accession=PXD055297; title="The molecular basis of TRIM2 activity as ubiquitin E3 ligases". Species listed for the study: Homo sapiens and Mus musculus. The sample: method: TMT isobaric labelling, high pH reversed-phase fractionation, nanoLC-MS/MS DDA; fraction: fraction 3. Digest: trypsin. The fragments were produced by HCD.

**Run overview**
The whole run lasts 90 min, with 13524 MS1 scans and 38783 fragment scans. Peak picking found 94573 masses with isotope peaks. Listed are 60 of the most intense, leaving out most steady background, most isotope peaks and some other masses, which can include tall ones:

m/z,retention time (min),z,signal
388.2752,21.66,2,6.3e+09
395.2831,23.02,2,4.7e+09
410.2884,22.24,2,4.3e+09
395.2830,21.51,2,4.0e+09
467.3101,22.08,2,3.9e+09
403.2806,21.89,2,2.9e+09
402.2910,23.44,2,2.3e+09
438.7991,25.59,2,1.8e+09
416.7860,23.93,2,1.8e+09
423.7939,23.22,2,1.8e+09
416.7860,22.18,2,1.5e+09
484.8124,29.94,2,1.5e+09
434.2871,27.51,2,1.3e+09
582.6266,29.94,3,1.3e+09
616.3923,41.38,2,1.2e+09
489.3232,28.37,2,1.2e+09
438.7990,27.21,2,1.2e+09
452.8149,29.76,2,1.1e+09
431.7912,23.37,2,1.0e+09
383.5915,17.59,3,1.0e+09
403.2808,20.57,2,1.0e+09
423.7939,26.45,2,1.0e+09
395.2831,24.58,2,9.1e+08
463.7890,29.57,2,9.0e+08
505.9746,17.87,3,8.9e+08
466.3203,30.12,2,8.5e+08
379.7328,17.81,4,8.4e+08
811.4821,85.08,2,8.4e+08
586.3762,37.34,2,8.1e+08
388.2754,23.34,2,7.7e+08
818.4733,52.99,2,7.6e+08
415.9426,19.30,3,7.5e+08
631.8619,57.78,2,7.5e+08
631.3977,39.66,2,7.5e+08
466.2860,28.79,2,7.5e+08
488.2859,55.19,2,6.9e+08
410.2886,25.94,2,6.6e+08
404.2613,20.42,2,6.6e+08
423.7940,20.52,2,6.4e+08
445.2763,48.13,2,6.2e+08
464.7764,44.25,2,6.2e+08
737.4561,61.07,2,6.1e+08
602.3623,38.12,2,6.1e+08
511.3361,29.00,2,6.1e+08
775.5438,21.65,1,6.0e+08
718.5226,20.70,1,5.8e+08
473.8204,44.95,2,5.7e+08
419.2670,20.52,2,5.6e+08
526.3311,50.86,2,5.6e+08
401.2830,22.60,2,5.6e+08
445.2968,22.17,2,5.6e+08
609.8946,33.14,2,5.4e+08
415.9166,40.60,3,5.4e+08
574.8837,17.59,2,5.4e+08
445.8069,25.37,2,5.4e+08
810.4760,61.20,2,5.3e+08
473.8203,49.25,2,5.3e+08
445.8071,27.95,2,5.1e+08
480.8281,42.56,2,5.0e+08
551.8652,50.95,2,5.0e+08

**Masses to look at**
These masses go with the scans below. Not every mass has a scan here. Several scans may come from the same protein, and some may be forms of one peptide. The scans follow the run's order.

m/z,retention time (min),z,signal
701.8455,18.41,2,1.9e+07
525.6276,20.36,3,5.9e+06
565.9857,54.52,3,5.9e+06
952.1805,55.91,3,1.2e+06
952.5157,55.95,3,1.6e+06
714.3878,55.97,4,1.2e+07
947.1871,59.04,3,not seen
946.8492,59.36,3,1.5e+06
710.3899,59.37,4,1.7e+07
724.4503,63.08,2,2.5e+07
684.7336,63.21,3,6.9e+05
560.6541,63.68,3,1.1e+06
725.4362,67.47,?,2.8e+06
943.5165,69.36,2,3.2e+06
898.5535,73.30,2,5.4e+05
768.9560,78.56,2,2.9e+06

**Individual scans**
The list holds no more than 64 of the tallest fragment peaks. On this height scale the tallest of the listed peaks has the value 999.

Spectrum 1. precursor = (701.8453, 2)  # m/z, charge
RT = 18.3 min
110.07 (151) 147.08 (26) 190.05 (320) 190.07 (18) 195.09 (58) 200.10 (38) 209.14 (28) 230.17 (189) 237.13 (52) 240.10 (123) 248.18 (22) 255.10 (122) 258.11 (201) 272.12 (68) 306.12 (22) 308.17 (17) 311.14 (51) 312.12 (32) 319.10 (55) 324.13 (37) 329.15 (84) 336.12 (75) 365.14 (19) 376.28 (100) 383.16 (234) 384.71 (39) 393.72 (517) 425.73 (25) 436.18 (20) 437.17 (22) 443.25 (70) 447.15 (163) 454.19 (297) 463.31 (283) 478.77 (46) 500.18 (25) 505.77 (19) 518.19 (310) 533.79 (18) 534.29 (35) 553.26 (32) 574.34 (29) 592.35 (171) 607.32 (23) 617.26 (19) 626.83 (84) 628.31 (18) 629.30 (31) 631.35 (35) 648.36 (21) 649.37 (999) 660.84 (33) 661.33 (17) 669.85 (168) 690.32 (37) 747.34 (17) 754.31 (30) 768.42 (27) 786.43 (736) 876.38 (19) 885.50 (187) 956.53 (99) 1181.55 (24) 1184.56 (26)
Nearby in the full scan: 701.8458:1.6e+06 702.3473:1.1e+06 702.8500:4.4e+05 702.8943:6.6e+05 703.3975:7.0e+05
Assigned peaks: 376.28: y1; 463.31: y2; 592.35: y3; 649.37: y4; 786.43: y5; 393.72: y5^2+; 885.50: y6; 443.25: y6^2+; 956.53: y7; 478.77: y7^2+; 607.32: y9^2+; 190.05: b1; 319.10: b2; 447.15: b3; 518.19: b4; 617.26: b5; 754.31: b6; 574.34: y3-18; 768.42: y5-18; 384.71: y5-18^2+; 533.79: y8-18^2+; 534.29: y8-17^2+; 255.10: b2-64; 383.16: b3-64; 454.19: b4-64; 500.18: b4-18; 553.26: b5-64; 690.32: b6-64; 747.34: b7-64; 876.38: b8-64; 669.85: parent-64^2+; 195.09: internal-HG; 200.10: internal-QA; 209.14: internal-VH-28; 237.13: internal-VH; 240.10: internal-EQ-18; 258.11: internal-EQ; 306.12: internal-HGE-18; 308.17: internal-AVH; 311.14: internal-EQA-18; 324.13: internal-HGE; 329.15: internal-EQA; 110.07: imm. H; 230.17: intact tag
Rank 1: [Acetyl]-M[Oxidation]EQAVHGESK[TMT6plex] [99%]

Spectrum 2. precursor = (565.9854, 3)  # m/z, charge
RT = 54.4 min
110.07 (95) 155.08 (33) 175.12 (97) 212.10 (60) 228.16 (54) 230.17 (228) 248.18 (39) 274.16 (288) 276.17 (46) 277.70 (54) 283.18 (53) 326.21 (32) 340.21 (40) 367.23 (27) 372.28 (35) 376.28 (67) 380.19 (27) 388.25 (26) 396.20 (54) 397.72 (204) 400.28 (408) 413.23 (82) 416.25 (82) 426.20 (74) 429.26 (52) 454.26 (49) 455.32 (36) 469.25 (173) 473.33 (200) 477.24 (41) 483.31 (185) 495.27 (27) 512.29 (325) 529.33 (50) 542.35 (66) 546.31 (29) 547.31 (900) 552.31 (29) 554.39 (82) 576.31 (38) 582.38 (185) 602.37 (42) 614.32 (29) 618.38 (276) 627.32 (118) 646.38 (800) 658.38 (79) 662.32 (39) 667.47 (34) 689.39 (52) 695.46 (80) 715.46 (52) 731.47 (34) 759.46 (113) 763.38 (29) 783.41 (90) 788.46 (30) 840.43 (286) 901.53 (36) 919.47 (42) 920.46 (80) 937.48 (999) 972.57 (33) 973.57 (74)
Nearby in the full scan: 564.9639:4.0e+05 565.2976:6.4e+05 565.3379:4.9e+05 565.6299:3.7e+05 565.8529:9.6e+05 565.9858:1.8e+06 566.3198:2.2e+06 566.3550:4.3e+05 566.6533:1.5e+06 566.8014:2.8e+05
Assigned peaks: 175.12: y1; 276.17: y2; 413.23: y3; 512.29: y4; 627.32: y5; 783.41: y7; 840.43: y8; 937.48: y9; 469.25: y9^2+; 400.28: b2; 547.31: b3; 646.38: b4; 759.46: b5; 396.20: y3-17; 495.27: y4-17; 919.47: y9-18; 920.46: y9-17; 483.31: b3-64; 582.38: b4-64; 695.46: b5-64; 372.28: a2; 618.38: a4; 731.47: a5; 155.08: internal-PG; 212.10: internal-PGG; 426.20: internal-PGGVD; 110.07: imm. H; 230.17: intact tag
Rank 1: [TMT6plex]-GLM[Oxidation]VLPGGVDVHTR [99%]

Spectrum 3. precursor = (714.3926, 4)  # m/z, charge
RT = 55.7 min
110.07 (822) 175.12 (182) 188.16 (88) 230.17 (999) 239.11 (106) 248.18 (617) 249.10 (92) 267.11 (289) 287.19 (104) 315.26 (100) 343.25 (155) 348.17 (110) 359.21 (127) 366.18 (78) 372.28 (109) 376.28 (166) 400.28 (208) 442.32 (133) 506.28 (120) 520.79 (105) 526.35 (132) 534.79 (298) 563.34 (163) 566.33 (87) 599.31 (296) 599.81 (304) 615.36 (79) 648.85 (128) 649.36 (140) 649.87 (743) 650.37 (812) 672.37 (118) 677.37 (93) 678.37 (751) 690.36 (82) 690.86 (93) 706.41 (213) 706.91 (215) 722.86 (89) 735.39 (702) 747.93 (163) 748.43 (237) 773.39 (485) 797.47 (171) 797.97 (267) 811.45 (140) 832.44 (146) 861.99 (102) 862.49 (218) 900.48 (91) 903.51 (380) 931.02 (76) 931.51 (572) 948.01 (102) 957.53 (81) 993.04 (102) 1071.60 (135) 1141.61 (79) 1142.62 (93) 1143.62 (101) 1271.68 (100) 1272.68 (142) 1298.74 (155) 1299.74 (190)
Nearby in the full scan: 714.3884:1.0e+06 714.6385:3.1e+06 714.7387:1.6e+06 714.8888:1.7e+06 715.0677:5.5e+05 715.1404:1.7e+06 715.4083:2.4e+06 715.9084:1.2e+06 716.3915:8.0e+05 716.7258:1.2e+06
Assigned peaks: 175.12: y1; 773.39: y8; 1298.74: y11; 649.87: y11^2+; 706.41: y12^2+; 287.19: b1; 400.28: b2; 563.34: b3; 678.37: b4; 735.39: b5; 832.44: b6; 931.51: b7; 534.79: b8^2+; 599.31: b9^2+; 372.28: a2; 650.37: a4; 903.51: a7; 239.11: internal-HE-28; 249.10: internal-HE-18; 267.11: internal-HE; 348.17: internal-VHE-18; 366.18: internal-VHE; 526.35: internal-PAK[TMT6plex]; 110.07: imm. H; 230.17: intact tag; 599.81: b9^2+ iso1; 706.91: y12^2+ iso1; 1299.74: y11 iso1
Rank 1: [TMT6plex]-GLYDGPVHEVM[Oxidation]LPAK[TMT6plex]PGSGTQAR [90%]

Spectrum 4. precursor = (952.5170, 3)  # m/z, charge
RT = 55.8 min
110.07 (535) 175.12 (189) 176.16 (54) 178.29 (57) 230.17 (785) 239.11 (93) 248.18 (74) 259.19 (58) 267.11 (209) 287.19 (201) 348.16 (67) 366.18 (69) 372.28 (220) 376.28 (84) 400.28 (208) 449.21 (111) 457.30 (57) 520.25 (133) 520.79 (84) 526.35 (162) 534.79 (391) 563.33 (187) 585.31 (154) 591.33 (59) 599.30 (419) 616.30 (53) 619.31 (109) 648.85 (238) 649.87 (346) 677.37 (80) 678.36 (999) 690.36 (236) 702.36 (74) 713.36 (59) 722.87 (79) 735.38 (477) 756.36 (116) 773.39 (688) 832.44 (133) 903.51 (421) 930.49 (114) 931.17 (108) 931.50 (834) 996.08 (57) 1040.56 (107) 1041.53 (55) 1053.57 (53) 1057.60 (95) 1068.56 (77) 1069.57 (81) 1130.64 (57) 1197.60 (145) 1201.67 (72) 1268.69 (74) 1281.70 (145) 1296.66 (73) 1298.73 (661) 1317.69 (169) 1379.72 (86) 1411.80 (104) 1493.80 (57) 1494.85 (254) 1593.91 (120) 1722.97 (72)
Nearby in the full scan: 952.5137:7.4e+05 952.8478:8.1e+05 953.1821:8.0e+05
Assigned peaks: 175.12: y1; 619.31: y6; 773.39: y8; 1130.64: y9; 1201.67: y10; 1298.73: y11; 649.87: y11^2+; 1411.80: y12; 287.19: b1; 400.28: b2; 563.33: b3; 678.36: b4; 735.38: b5; 832.44: b6; 931.50: b7; 1068.56: b8; 534.79: b8^2+; 1197.60: b9; 599.30: b9^2+; 1296.66: b10; 648.85: b10^2+; 756.36: y8-17; 1281.70: y11-17; 1494.85: y13-64; 1722.97: y15-64; 713.36: b11-18^2+; 259.19: a1; 372.28: a2; 903.51: a7; 1040.56: a8; 239.11: internal-HE-28; 267.11: internal-HE; 348.16: internal-VHE-18; 366.18: internal-VHE; 526.35: internal-PAK[TMT6plex]; 110.07: imm. H; 230.17: intact tag; 1069.57: b8 iso1
Rank 1: [TMT6plex]-GLYDGPVHEVM[Oxidation]LPAK[TMT6plex]PGSGTQAR picked at isotope +1 [99%]

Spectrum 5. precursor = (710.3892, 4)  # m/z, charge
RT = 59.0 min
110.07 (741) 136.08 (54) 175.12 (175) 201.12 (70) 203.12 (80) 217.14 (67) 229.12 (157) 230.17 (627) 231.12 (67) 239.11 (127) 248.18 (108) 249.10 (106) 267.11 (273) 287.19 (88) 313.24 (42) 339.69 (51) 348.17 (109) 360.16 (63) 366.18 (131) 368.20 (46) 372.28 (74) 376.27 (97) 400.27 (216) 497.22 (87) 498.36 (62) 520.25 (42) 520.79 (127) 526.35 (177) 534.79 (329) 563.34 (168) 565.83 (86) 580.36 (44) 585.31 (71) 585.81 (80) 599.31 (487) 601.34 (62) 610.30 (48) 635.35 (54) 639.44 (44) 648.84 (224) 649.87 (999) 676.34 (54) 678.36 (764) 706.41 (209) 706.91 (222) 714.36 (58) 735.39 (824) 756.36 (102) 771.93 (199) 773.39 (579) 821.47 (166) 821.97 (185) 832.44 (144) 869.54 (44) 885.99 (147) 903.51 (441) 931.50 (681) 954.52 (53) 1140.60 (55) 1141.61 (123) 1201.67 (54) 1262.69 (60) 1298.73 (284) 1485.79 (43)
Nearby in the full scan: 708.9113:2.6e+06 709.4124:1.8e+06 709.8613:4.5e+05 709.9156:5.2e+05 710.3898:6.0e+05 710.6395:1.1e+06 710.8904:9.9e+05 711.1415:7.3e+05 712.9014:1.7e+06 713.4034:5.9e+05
Compared with scan 3, this peptide measures about 16.01 Da lighter. Recurring here: that scan's b7, b8^2+, b9^2+, y1, y8, y11, y11^2+ and y12^2+.
Assigned peaks: 175.12: y1; 676.34: y7; 773.39: y8; 565.83: y9^2+; 1201.67: y10; 601.34: y10^2+; 1298.73: y11; 649.87: y11^2+; 706.41: y12^2+; 771.93: y13^2+; 821.47: y14^2+; 885.99: y15^2+; 954.52: y16^2+; 287.19: b1; 400.27: b2; 563.34: b3; 678.36: b4; 735.39: b5; 832.44: b6; 931.50: b7; 534.79: b8^2+; 599.31: b9^2+; 648.84: b10^2+; 714.36: b11^2+; 756.36: y8-17; 372.28: a2; 903.51: a7; 201.12: internal-EV-28; 203.12: internal-VM-28; 229.12: internal-EV; 231.12: internal-VM; 239.11: internal-HE-28; 249.10: internal-HE-18; 267.11: internal-HE; 348.17: internal-VHE-18; 360.16: internal-EVM; 366.18: internal-VHE; 497.22: internal-HEVM; 526.35: internal-PAK[TMT6plex]; 639.44: internal-LPAK[TMT6plex]; 110.07: imm. H; 136.08: imm. Y; 230.17: intact tag; 706.91: y12^2+ iso1; 821.97: y14^2+ iso1
Rank 1: [TMT6plex]-GLYDGPVHEVMLPAK[TMT6plex]PGSGTQAR [99%]

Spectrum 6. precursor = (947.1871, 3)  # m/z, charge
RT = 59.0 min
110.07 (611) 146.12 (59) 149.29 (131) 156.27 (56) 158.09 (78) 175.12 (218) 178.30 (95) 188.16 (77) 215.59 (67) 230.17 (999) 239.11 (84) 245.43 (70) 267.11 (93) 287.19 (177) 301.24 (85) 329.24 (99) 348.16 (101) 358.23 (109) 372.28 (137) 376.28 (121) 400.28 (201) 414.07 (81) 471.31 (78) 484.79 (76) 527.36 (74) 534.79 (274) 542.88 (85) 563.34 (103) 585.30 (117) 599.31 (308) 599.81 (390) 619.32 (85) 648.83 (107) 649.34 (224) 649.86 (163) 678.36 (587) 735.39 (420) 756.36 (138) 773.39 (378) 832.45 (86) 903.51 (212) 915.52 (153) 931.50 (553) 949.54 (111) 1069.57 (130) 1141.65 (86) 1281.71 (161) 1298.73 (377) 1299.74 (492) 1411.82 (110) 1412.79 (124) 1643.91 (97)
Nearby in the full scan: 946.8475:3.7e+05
Assigned peaks: 175.12: y1; 619.32: y6; 773.39: y8; 1298.73: y11; 649.86: y11^2+; 1411.82: y12; 287.19: b1; 400.28: b2; 563.34: b3; 678.36: b4; 735.39: b5; 832.45: b6; 931.50: b7; 534.79: b8^2+; 599.31: b9^2+; 648.83: b10^2+; 158.09: y1-17; 756.36: y8-17; 1281.71: y11-17; 372.28: a2; 903.51: a7; 239.11: internal-HE-28; 267.11: internal-HE; 110.07: imm. H; 230.17: intact tag; 599.81: b9^2+ iso1; 1299.74: y11 iso1
Rank 1: [TMT6plex]-GLYDGPVHEVMLPAK[TMT6plex]PGSGTQAR picked at isotope +1 [99%]

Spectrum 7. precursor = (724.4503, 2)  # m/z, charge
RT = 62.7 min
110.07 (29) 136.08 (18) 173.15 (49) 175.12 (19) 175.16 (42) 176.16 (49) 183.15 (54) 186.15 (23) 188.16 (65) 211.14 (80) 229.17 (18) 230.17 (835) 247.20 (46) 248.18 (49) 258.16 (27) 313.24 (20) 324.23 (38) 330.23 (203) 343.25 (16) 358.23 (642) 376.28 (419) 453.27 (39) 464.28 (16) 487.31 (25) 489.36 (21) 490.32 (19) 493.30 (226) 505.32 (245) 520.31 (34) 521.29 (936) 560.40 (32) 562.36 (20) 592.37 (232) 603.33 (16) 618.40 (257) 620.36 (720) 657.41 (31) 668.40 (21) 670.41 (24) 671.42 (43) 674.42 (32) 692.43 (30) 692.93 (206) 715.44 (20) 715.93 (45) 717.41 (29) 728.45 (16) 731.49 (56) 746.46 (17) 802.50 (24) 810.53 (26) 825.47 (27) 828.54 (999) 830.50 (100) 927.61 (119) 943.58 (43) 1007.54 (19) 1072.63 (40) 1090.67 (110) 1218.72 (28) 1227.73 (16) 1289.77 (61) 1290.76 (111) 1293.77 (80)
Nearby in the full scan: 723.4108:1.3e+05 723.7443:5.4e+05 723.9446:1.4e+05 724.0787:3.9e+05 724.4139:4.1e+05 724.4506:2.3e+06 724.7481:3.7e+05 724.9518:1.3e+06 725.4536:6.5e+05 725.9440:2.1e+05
Assigned peaks: 376.28: y1; 505.32: y2; 618.40: y3; 731.49: y4; 828.54: y5; 927.61: y6; 1090.67: y7; 358.23: b1; 521.29: b2; 620.36: b3; 717.41: b4; 830.50: b5; 943.58: b6; 1072.63: b7; 487.31: y2-18; 810.53: y5-18; 603.33: b3-17; 330.23: a1; 493.30: a2; 592.37: a3; 802.50: a5; 715.44: parent-18^2+; 715.93: parent-17^2+; 183.15: internal-PI-28; 211.14: internal-PI; 324.23: internal-PII; 453.27: internal-PIIE; 136.08: imm. Y; 230.17: intact tag
Rank 1: [TMT6plex]-QYVPIIEK[TMT6plex] [99%]

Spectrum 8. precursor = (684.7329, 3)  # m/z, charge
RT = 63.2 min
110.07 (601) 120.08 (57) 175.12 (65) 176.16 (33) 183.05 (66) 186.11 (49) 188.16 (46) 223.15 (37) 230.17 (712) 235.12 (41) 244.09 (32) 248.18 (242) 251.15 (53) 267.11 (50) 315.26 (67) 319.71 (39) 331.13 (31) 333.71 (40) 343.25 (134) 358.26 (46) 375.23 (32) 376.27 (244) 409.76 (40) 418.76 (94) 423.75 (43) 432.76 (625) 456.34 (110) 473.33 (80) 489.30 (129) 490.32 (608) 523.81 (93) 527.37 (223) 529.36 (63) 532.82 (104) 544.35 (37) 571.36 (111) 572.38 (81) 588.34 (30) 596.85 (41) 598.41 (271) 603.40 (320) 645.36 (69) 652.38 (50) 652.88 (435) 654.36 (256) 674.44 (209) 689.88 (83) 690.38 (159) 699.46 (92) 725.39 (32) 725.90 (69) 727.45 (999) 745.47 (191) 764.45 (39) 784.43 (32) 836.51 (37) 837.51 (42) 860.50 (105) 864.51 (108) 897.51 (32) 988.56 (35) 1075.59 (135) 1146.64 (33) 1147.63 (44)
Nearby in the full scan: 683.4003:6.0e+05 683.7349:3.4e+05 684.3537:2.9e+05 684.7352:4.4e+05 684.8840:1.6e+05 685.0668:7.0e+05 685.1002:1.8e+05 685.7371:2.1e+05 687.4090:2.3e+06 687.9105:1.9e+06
Assigned peaks: 376.27: y1; 490.32: y3; 603.40: y4; 674.44: y5; 745.47: y6; 860.50: y7; 988.56: y8; 1075.59: y9; 343.25: b1; 456.34: b2; 527.37: b3; 598.41: b4; 727.45: b5; 864.51: b6; 432.76: b6^2+; 489.30: b7^2+; 532.82: b8^2+; 596.85: b9^2+; 654.36: b10^2+; 689.88: b11^2+; 725.39: b12^2+; 358.26: y1-18; 423.75: b6-18^2+; 523.81: b8-18^2+; 645.36: b10-18^2+; 315.26: a1; 699.46: a5; 223.15: internal-HL-28; 244.09: internal-QD; 251.15: internal-HL; 267.11: internal-EH; 331.13: internal-SQD; 110.07: imm. H; 230.17: intact tag
Rank 1: [TMT6plex]-ILAAEHLSQDAALGGK[TMT6plex] [99%]

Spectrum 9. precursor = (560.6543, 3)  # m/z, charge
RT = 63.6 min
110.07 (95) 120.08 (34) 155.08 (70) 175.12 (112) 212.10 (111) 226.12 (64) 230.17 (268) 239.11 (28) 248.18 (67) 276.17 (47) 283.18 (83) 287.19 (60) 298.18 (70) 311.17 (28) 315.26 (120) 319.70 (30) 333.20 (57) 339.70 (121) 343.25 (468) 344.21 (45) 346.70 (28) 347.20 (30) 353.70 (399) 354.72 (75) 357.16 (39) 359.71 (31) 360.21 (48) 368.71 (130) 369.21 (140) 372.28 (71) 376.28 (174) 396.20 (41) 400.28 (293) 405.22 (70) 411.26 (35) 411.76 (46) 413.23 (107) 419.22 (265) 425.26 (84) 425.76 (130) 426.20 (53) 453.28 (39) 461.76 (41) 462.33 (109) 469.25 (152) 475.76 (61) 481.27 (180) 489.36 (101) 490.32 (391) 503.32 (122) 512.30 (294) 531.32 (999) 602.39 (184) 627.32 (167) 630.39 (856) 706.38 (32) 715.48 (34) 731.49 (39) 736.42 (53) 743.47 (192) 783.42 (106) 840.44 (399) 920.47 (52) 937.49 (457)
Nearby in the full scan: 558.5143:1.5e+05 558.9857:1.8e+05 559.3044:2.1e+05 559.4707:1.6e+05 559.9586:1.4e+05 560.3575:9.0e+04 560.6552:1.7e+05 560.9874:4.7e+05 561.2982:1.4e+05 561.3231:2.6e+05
Against scan 2, this peptide measures about 15.99 Da lighter. The peaks in common include that scan's y2, y3, y4, y5, y7, y8, y9 and y9^2+. Moved by the same mass: scan 2's b3 to 531.32, b4 to 630.39, b5 to 743.47.
Assigned peaks: 175.12: y1; 276.17: y2; 413.23: y3; 512.30: y4; 627.32: y5; 783.42: y7; 840.44: y8; 937.49: y9; 469.25: y9^2+; 287.19: b1; 400.28: b2; 531.32: b3; 630.39: b4; 743.47: b5; 396.20: y3-17; 920.47: y9-17; 372.28: a2; 503.32: a3; 602.39: a4; 715.48: a5; 155.08: internal-PG; 212.10: internal-PGG; 239.11: internal-HT; 311.17: internal-PGGV; 426.20: internal-PGGVD; 110.07: imm. H; 230.17: intact tag
Rank 1: [TMT6plex]-GLMVLPGGVDVHTR [99%]

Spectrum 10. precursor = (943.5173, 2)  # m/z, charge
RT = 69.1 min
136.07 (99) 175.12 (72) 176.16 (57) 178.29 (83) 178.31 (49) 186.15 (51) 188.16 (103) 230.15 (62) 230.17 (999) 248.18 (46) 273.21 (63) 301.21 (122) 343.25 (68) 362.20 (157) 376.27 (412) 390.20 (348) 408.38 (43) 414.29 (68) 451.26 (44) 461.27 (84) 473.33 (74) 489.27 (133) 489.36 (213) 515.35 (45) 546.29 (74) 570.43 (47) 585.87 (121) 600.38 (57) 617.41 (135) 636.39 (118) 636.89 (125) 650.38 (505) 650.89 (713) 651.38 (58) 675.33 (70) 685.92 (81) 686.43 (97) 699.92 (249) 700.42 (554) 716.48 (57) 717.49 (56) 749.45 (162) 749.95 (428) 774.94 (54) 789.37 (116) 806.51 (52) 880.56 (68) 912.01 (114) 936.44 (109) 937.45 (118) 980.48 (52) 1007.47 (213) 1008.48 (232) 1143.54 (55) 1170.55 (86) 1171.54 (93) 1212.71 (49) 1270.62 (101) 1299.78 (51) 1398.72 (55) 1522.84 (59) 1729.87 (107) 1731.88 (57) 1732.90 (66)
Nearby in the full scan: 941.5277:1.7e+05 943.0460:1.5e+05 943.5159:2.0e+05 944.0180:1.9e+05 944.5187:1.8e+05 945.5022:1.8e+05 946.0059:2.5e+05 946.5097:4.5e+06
Assigned peaks: 376.27: y1; 489.36: y2; 617.41: y3; 716.48: y4; 390.20: b1; 489.27: b2; 546.29: b3; 675.33: b4; 789.37: b5; 936.44: b6; 1007.47: b7; 1170.55: b8; 362.20: a1; 461.27: a2; 136.07: imm. Y; 230.17: intact tag; 1008.48: b7 iso1
Rank 1: [TMT6plex]-C[Carbamidomethyl]VGENFAYVQIK[TMT6plex] [99%]

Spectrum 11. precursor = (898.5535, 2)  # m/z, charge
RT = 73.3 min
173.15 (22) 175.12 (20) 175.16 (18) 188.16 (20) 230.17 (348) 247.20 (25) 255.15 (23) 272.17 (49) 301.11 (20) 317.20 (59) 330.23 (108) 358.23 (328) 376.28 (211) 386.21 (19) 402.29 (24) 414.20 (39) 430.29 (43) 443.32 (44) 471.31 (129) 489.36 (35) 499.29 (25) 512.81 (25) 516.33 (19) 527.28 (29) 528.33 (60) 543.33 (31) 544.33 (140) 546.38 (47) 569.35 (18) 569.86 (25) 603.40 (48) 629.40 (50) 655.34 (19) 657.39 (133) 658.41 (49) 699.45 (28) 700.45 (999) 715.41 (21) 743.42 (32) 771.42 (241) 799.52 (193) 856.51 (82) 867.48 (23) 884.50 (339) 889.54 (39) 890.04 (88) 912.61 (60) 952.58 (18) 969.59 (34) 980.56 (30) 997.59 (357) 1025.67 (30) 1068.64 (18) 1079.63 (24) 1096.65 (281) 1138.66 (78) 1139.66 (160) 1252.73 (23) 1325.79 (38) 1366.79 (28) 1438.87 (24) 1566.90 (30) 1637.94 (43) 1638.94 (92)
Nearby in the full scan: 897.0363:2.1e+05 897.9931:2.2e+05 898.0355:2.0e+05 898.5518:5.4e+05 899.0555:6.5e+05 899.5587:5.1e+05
Assigned peaks: 376.28: y1; 489.36: y2; 546.38: y3; 603.40: y4; 700.45: y5; 799.52: y6; 912.61: y7; 1325.79: y11; 1438.87: y12; 358.23: b1; 471.31: b2; 528.33: b3; 771.42: b5; 884.50: b6; 997.59: b7; 1096.65: b8; 867.48: b6-17; 980.56: b7-17; 1079.63: b8-17; 330.23: a1; 443.32: a2; 743.42: a5; 856.51: a6; 969.59: a7; 889.54: parent-18^2+; 890.04: parent-17^2+; 301.11: internal-GEN; 414.20: internal-IGEN; 230.17: intact tag
Rank 1: [TMT6plex]-QIGENLIVPGGIK[TMT6plex] [99%]

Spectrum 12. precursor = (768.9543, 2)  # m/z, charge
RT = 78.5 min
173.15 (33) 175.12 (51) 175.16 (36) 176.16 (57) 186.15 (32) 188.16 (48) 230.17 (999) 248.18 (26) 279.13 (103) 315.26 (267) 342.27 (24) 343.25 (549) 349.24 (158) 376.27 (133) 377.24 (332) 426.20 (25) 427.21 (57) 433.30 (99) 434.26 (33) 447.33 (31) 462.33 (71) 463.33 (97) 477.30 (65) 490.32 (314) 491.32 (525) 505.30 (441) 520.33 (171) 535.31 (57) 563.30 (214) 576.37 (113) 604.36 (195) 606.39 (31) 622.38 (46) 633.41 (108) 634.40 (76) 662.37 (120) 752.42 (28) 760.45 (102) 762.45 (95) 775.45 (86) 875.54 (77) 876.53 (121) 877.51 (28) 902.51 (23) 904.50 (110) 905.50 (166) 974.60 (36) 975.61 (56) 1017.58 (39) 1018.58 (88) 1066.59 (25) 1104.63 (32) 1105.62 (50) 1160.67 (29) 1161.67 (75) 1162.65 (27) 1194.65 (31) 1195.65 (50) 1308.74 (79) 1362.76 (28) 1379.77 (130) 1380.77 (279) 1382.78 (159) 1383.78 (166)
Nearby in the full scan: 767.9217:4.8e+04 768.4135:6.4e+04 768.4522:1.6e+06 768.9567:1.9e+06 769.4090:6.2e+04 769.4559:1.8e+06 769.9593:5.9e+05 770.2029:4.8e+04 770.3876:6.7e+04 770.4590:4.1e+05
Assigned peaks: 376.27: y1; 433.30: y2; 520.33: y3; 633.41: y4; 762.45: y5; 875.54: y6; 974.60: y7; 1160.67: y9; 377.24: b1; 434.26: b2; 563.30: b3; 662.37: b4; 775.45: b5; 904.50: b6; 1017.58: b7; 349.24: a1; 535.31: a3; 760.45: parent-17^2+; 230.17: intact tag
Rank 1: [TMT6plex]-FGEVLEISGK[TMT6plex] [99%]

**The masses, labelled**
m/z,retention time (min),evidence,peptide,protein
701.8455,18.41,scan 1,[Acetyl]-M[Oxidation]EQAVHGESK[TMT6plex],Nsdhl
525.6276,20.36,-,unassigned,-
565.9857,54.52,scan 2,[TMT6plex]-GLM[Oxidation]VLPGGVDVHTR,Dpysl4
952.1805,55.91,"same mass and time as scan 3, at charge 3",[TMT6plex]-GLYDGPVHEVM[Oxidation]LPAK[TMT6plex]PGSGTQAR,Dpysl4
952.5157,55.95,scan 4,[TMT6plex]-GLYDGPVHEVM[Oxidation]LPAK[TMT6plex]PGSGTQAR picked at isotope +1,Dpysl4
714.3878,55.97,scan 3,[TMT6plex]-GLYDGPVHEVM[Oxidation]LPAK[TMT6plex]PGSGTQAR,Dpysl4
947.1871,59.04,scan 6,[TMT6plex]-GLYDGPVHEVMLPAK[TMT6plex]PGSGTQAR picked at isotope +1,Dpysl4
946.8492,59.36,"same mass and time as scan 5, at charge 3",[TMT6plex]-GLYDGPVHEVMLPAK[TMT6plex]PGSGTQAR,Dpysl4
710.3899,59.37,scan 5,[TMT6plex]-GLYDGPVHEVMLPAK[TMT6plex]PGSGTQAR,Dpysl4
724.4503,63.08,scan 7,[TMT6plex]-QYVPIIEK[TMT6plex],Cyp51a1
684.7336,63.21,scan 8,[TMT6plex]-ILAAEHLSQDAALGGK[TMT6plex],Nsdhl
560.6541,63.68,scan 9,[TMT6plex]-GLMVLPGGVDVHTR,Dpysl4
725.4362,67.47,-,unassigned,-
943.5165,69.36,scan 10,[TMT6plex]-C[Carbamidomethyl]VGENFAYVQIK[TMT6plex],Cyp51a1
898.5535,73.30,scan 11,[TMT6plex]-QIGENLIVPGGIK[TMT6plex],Dpysl4
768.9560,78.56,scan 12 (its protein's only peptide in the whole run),[TMT6plex]-FGEVLEISGK[TMT6plex],Pdcl3 (rests on one peptide)

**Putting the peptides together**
- Scans 1 and 8: 2 peptides of Sterol-4-alpha-carboxylate 3-dehydrogenase, decarboxylating (Nsdhl, Q9R1J0). These scans cover residues 1-10 and 237-252 of its 362 residues.
- Scans 2, 3, 4, 5, 6, 9 and 11: 3 peptides of Dihydropyrimidinase-related protein 4 (Dpysl4, O35098). These scans cover residues 44-56, 62-75 and 497-519 of its 572 residues.
- Scans 7 and 10: 2 peptides of Lanosterol 14-alpha demethylase (Cyp51a1, Q8K0C4). These scans cover residues 170-177 and 449-460 of its 503 residues.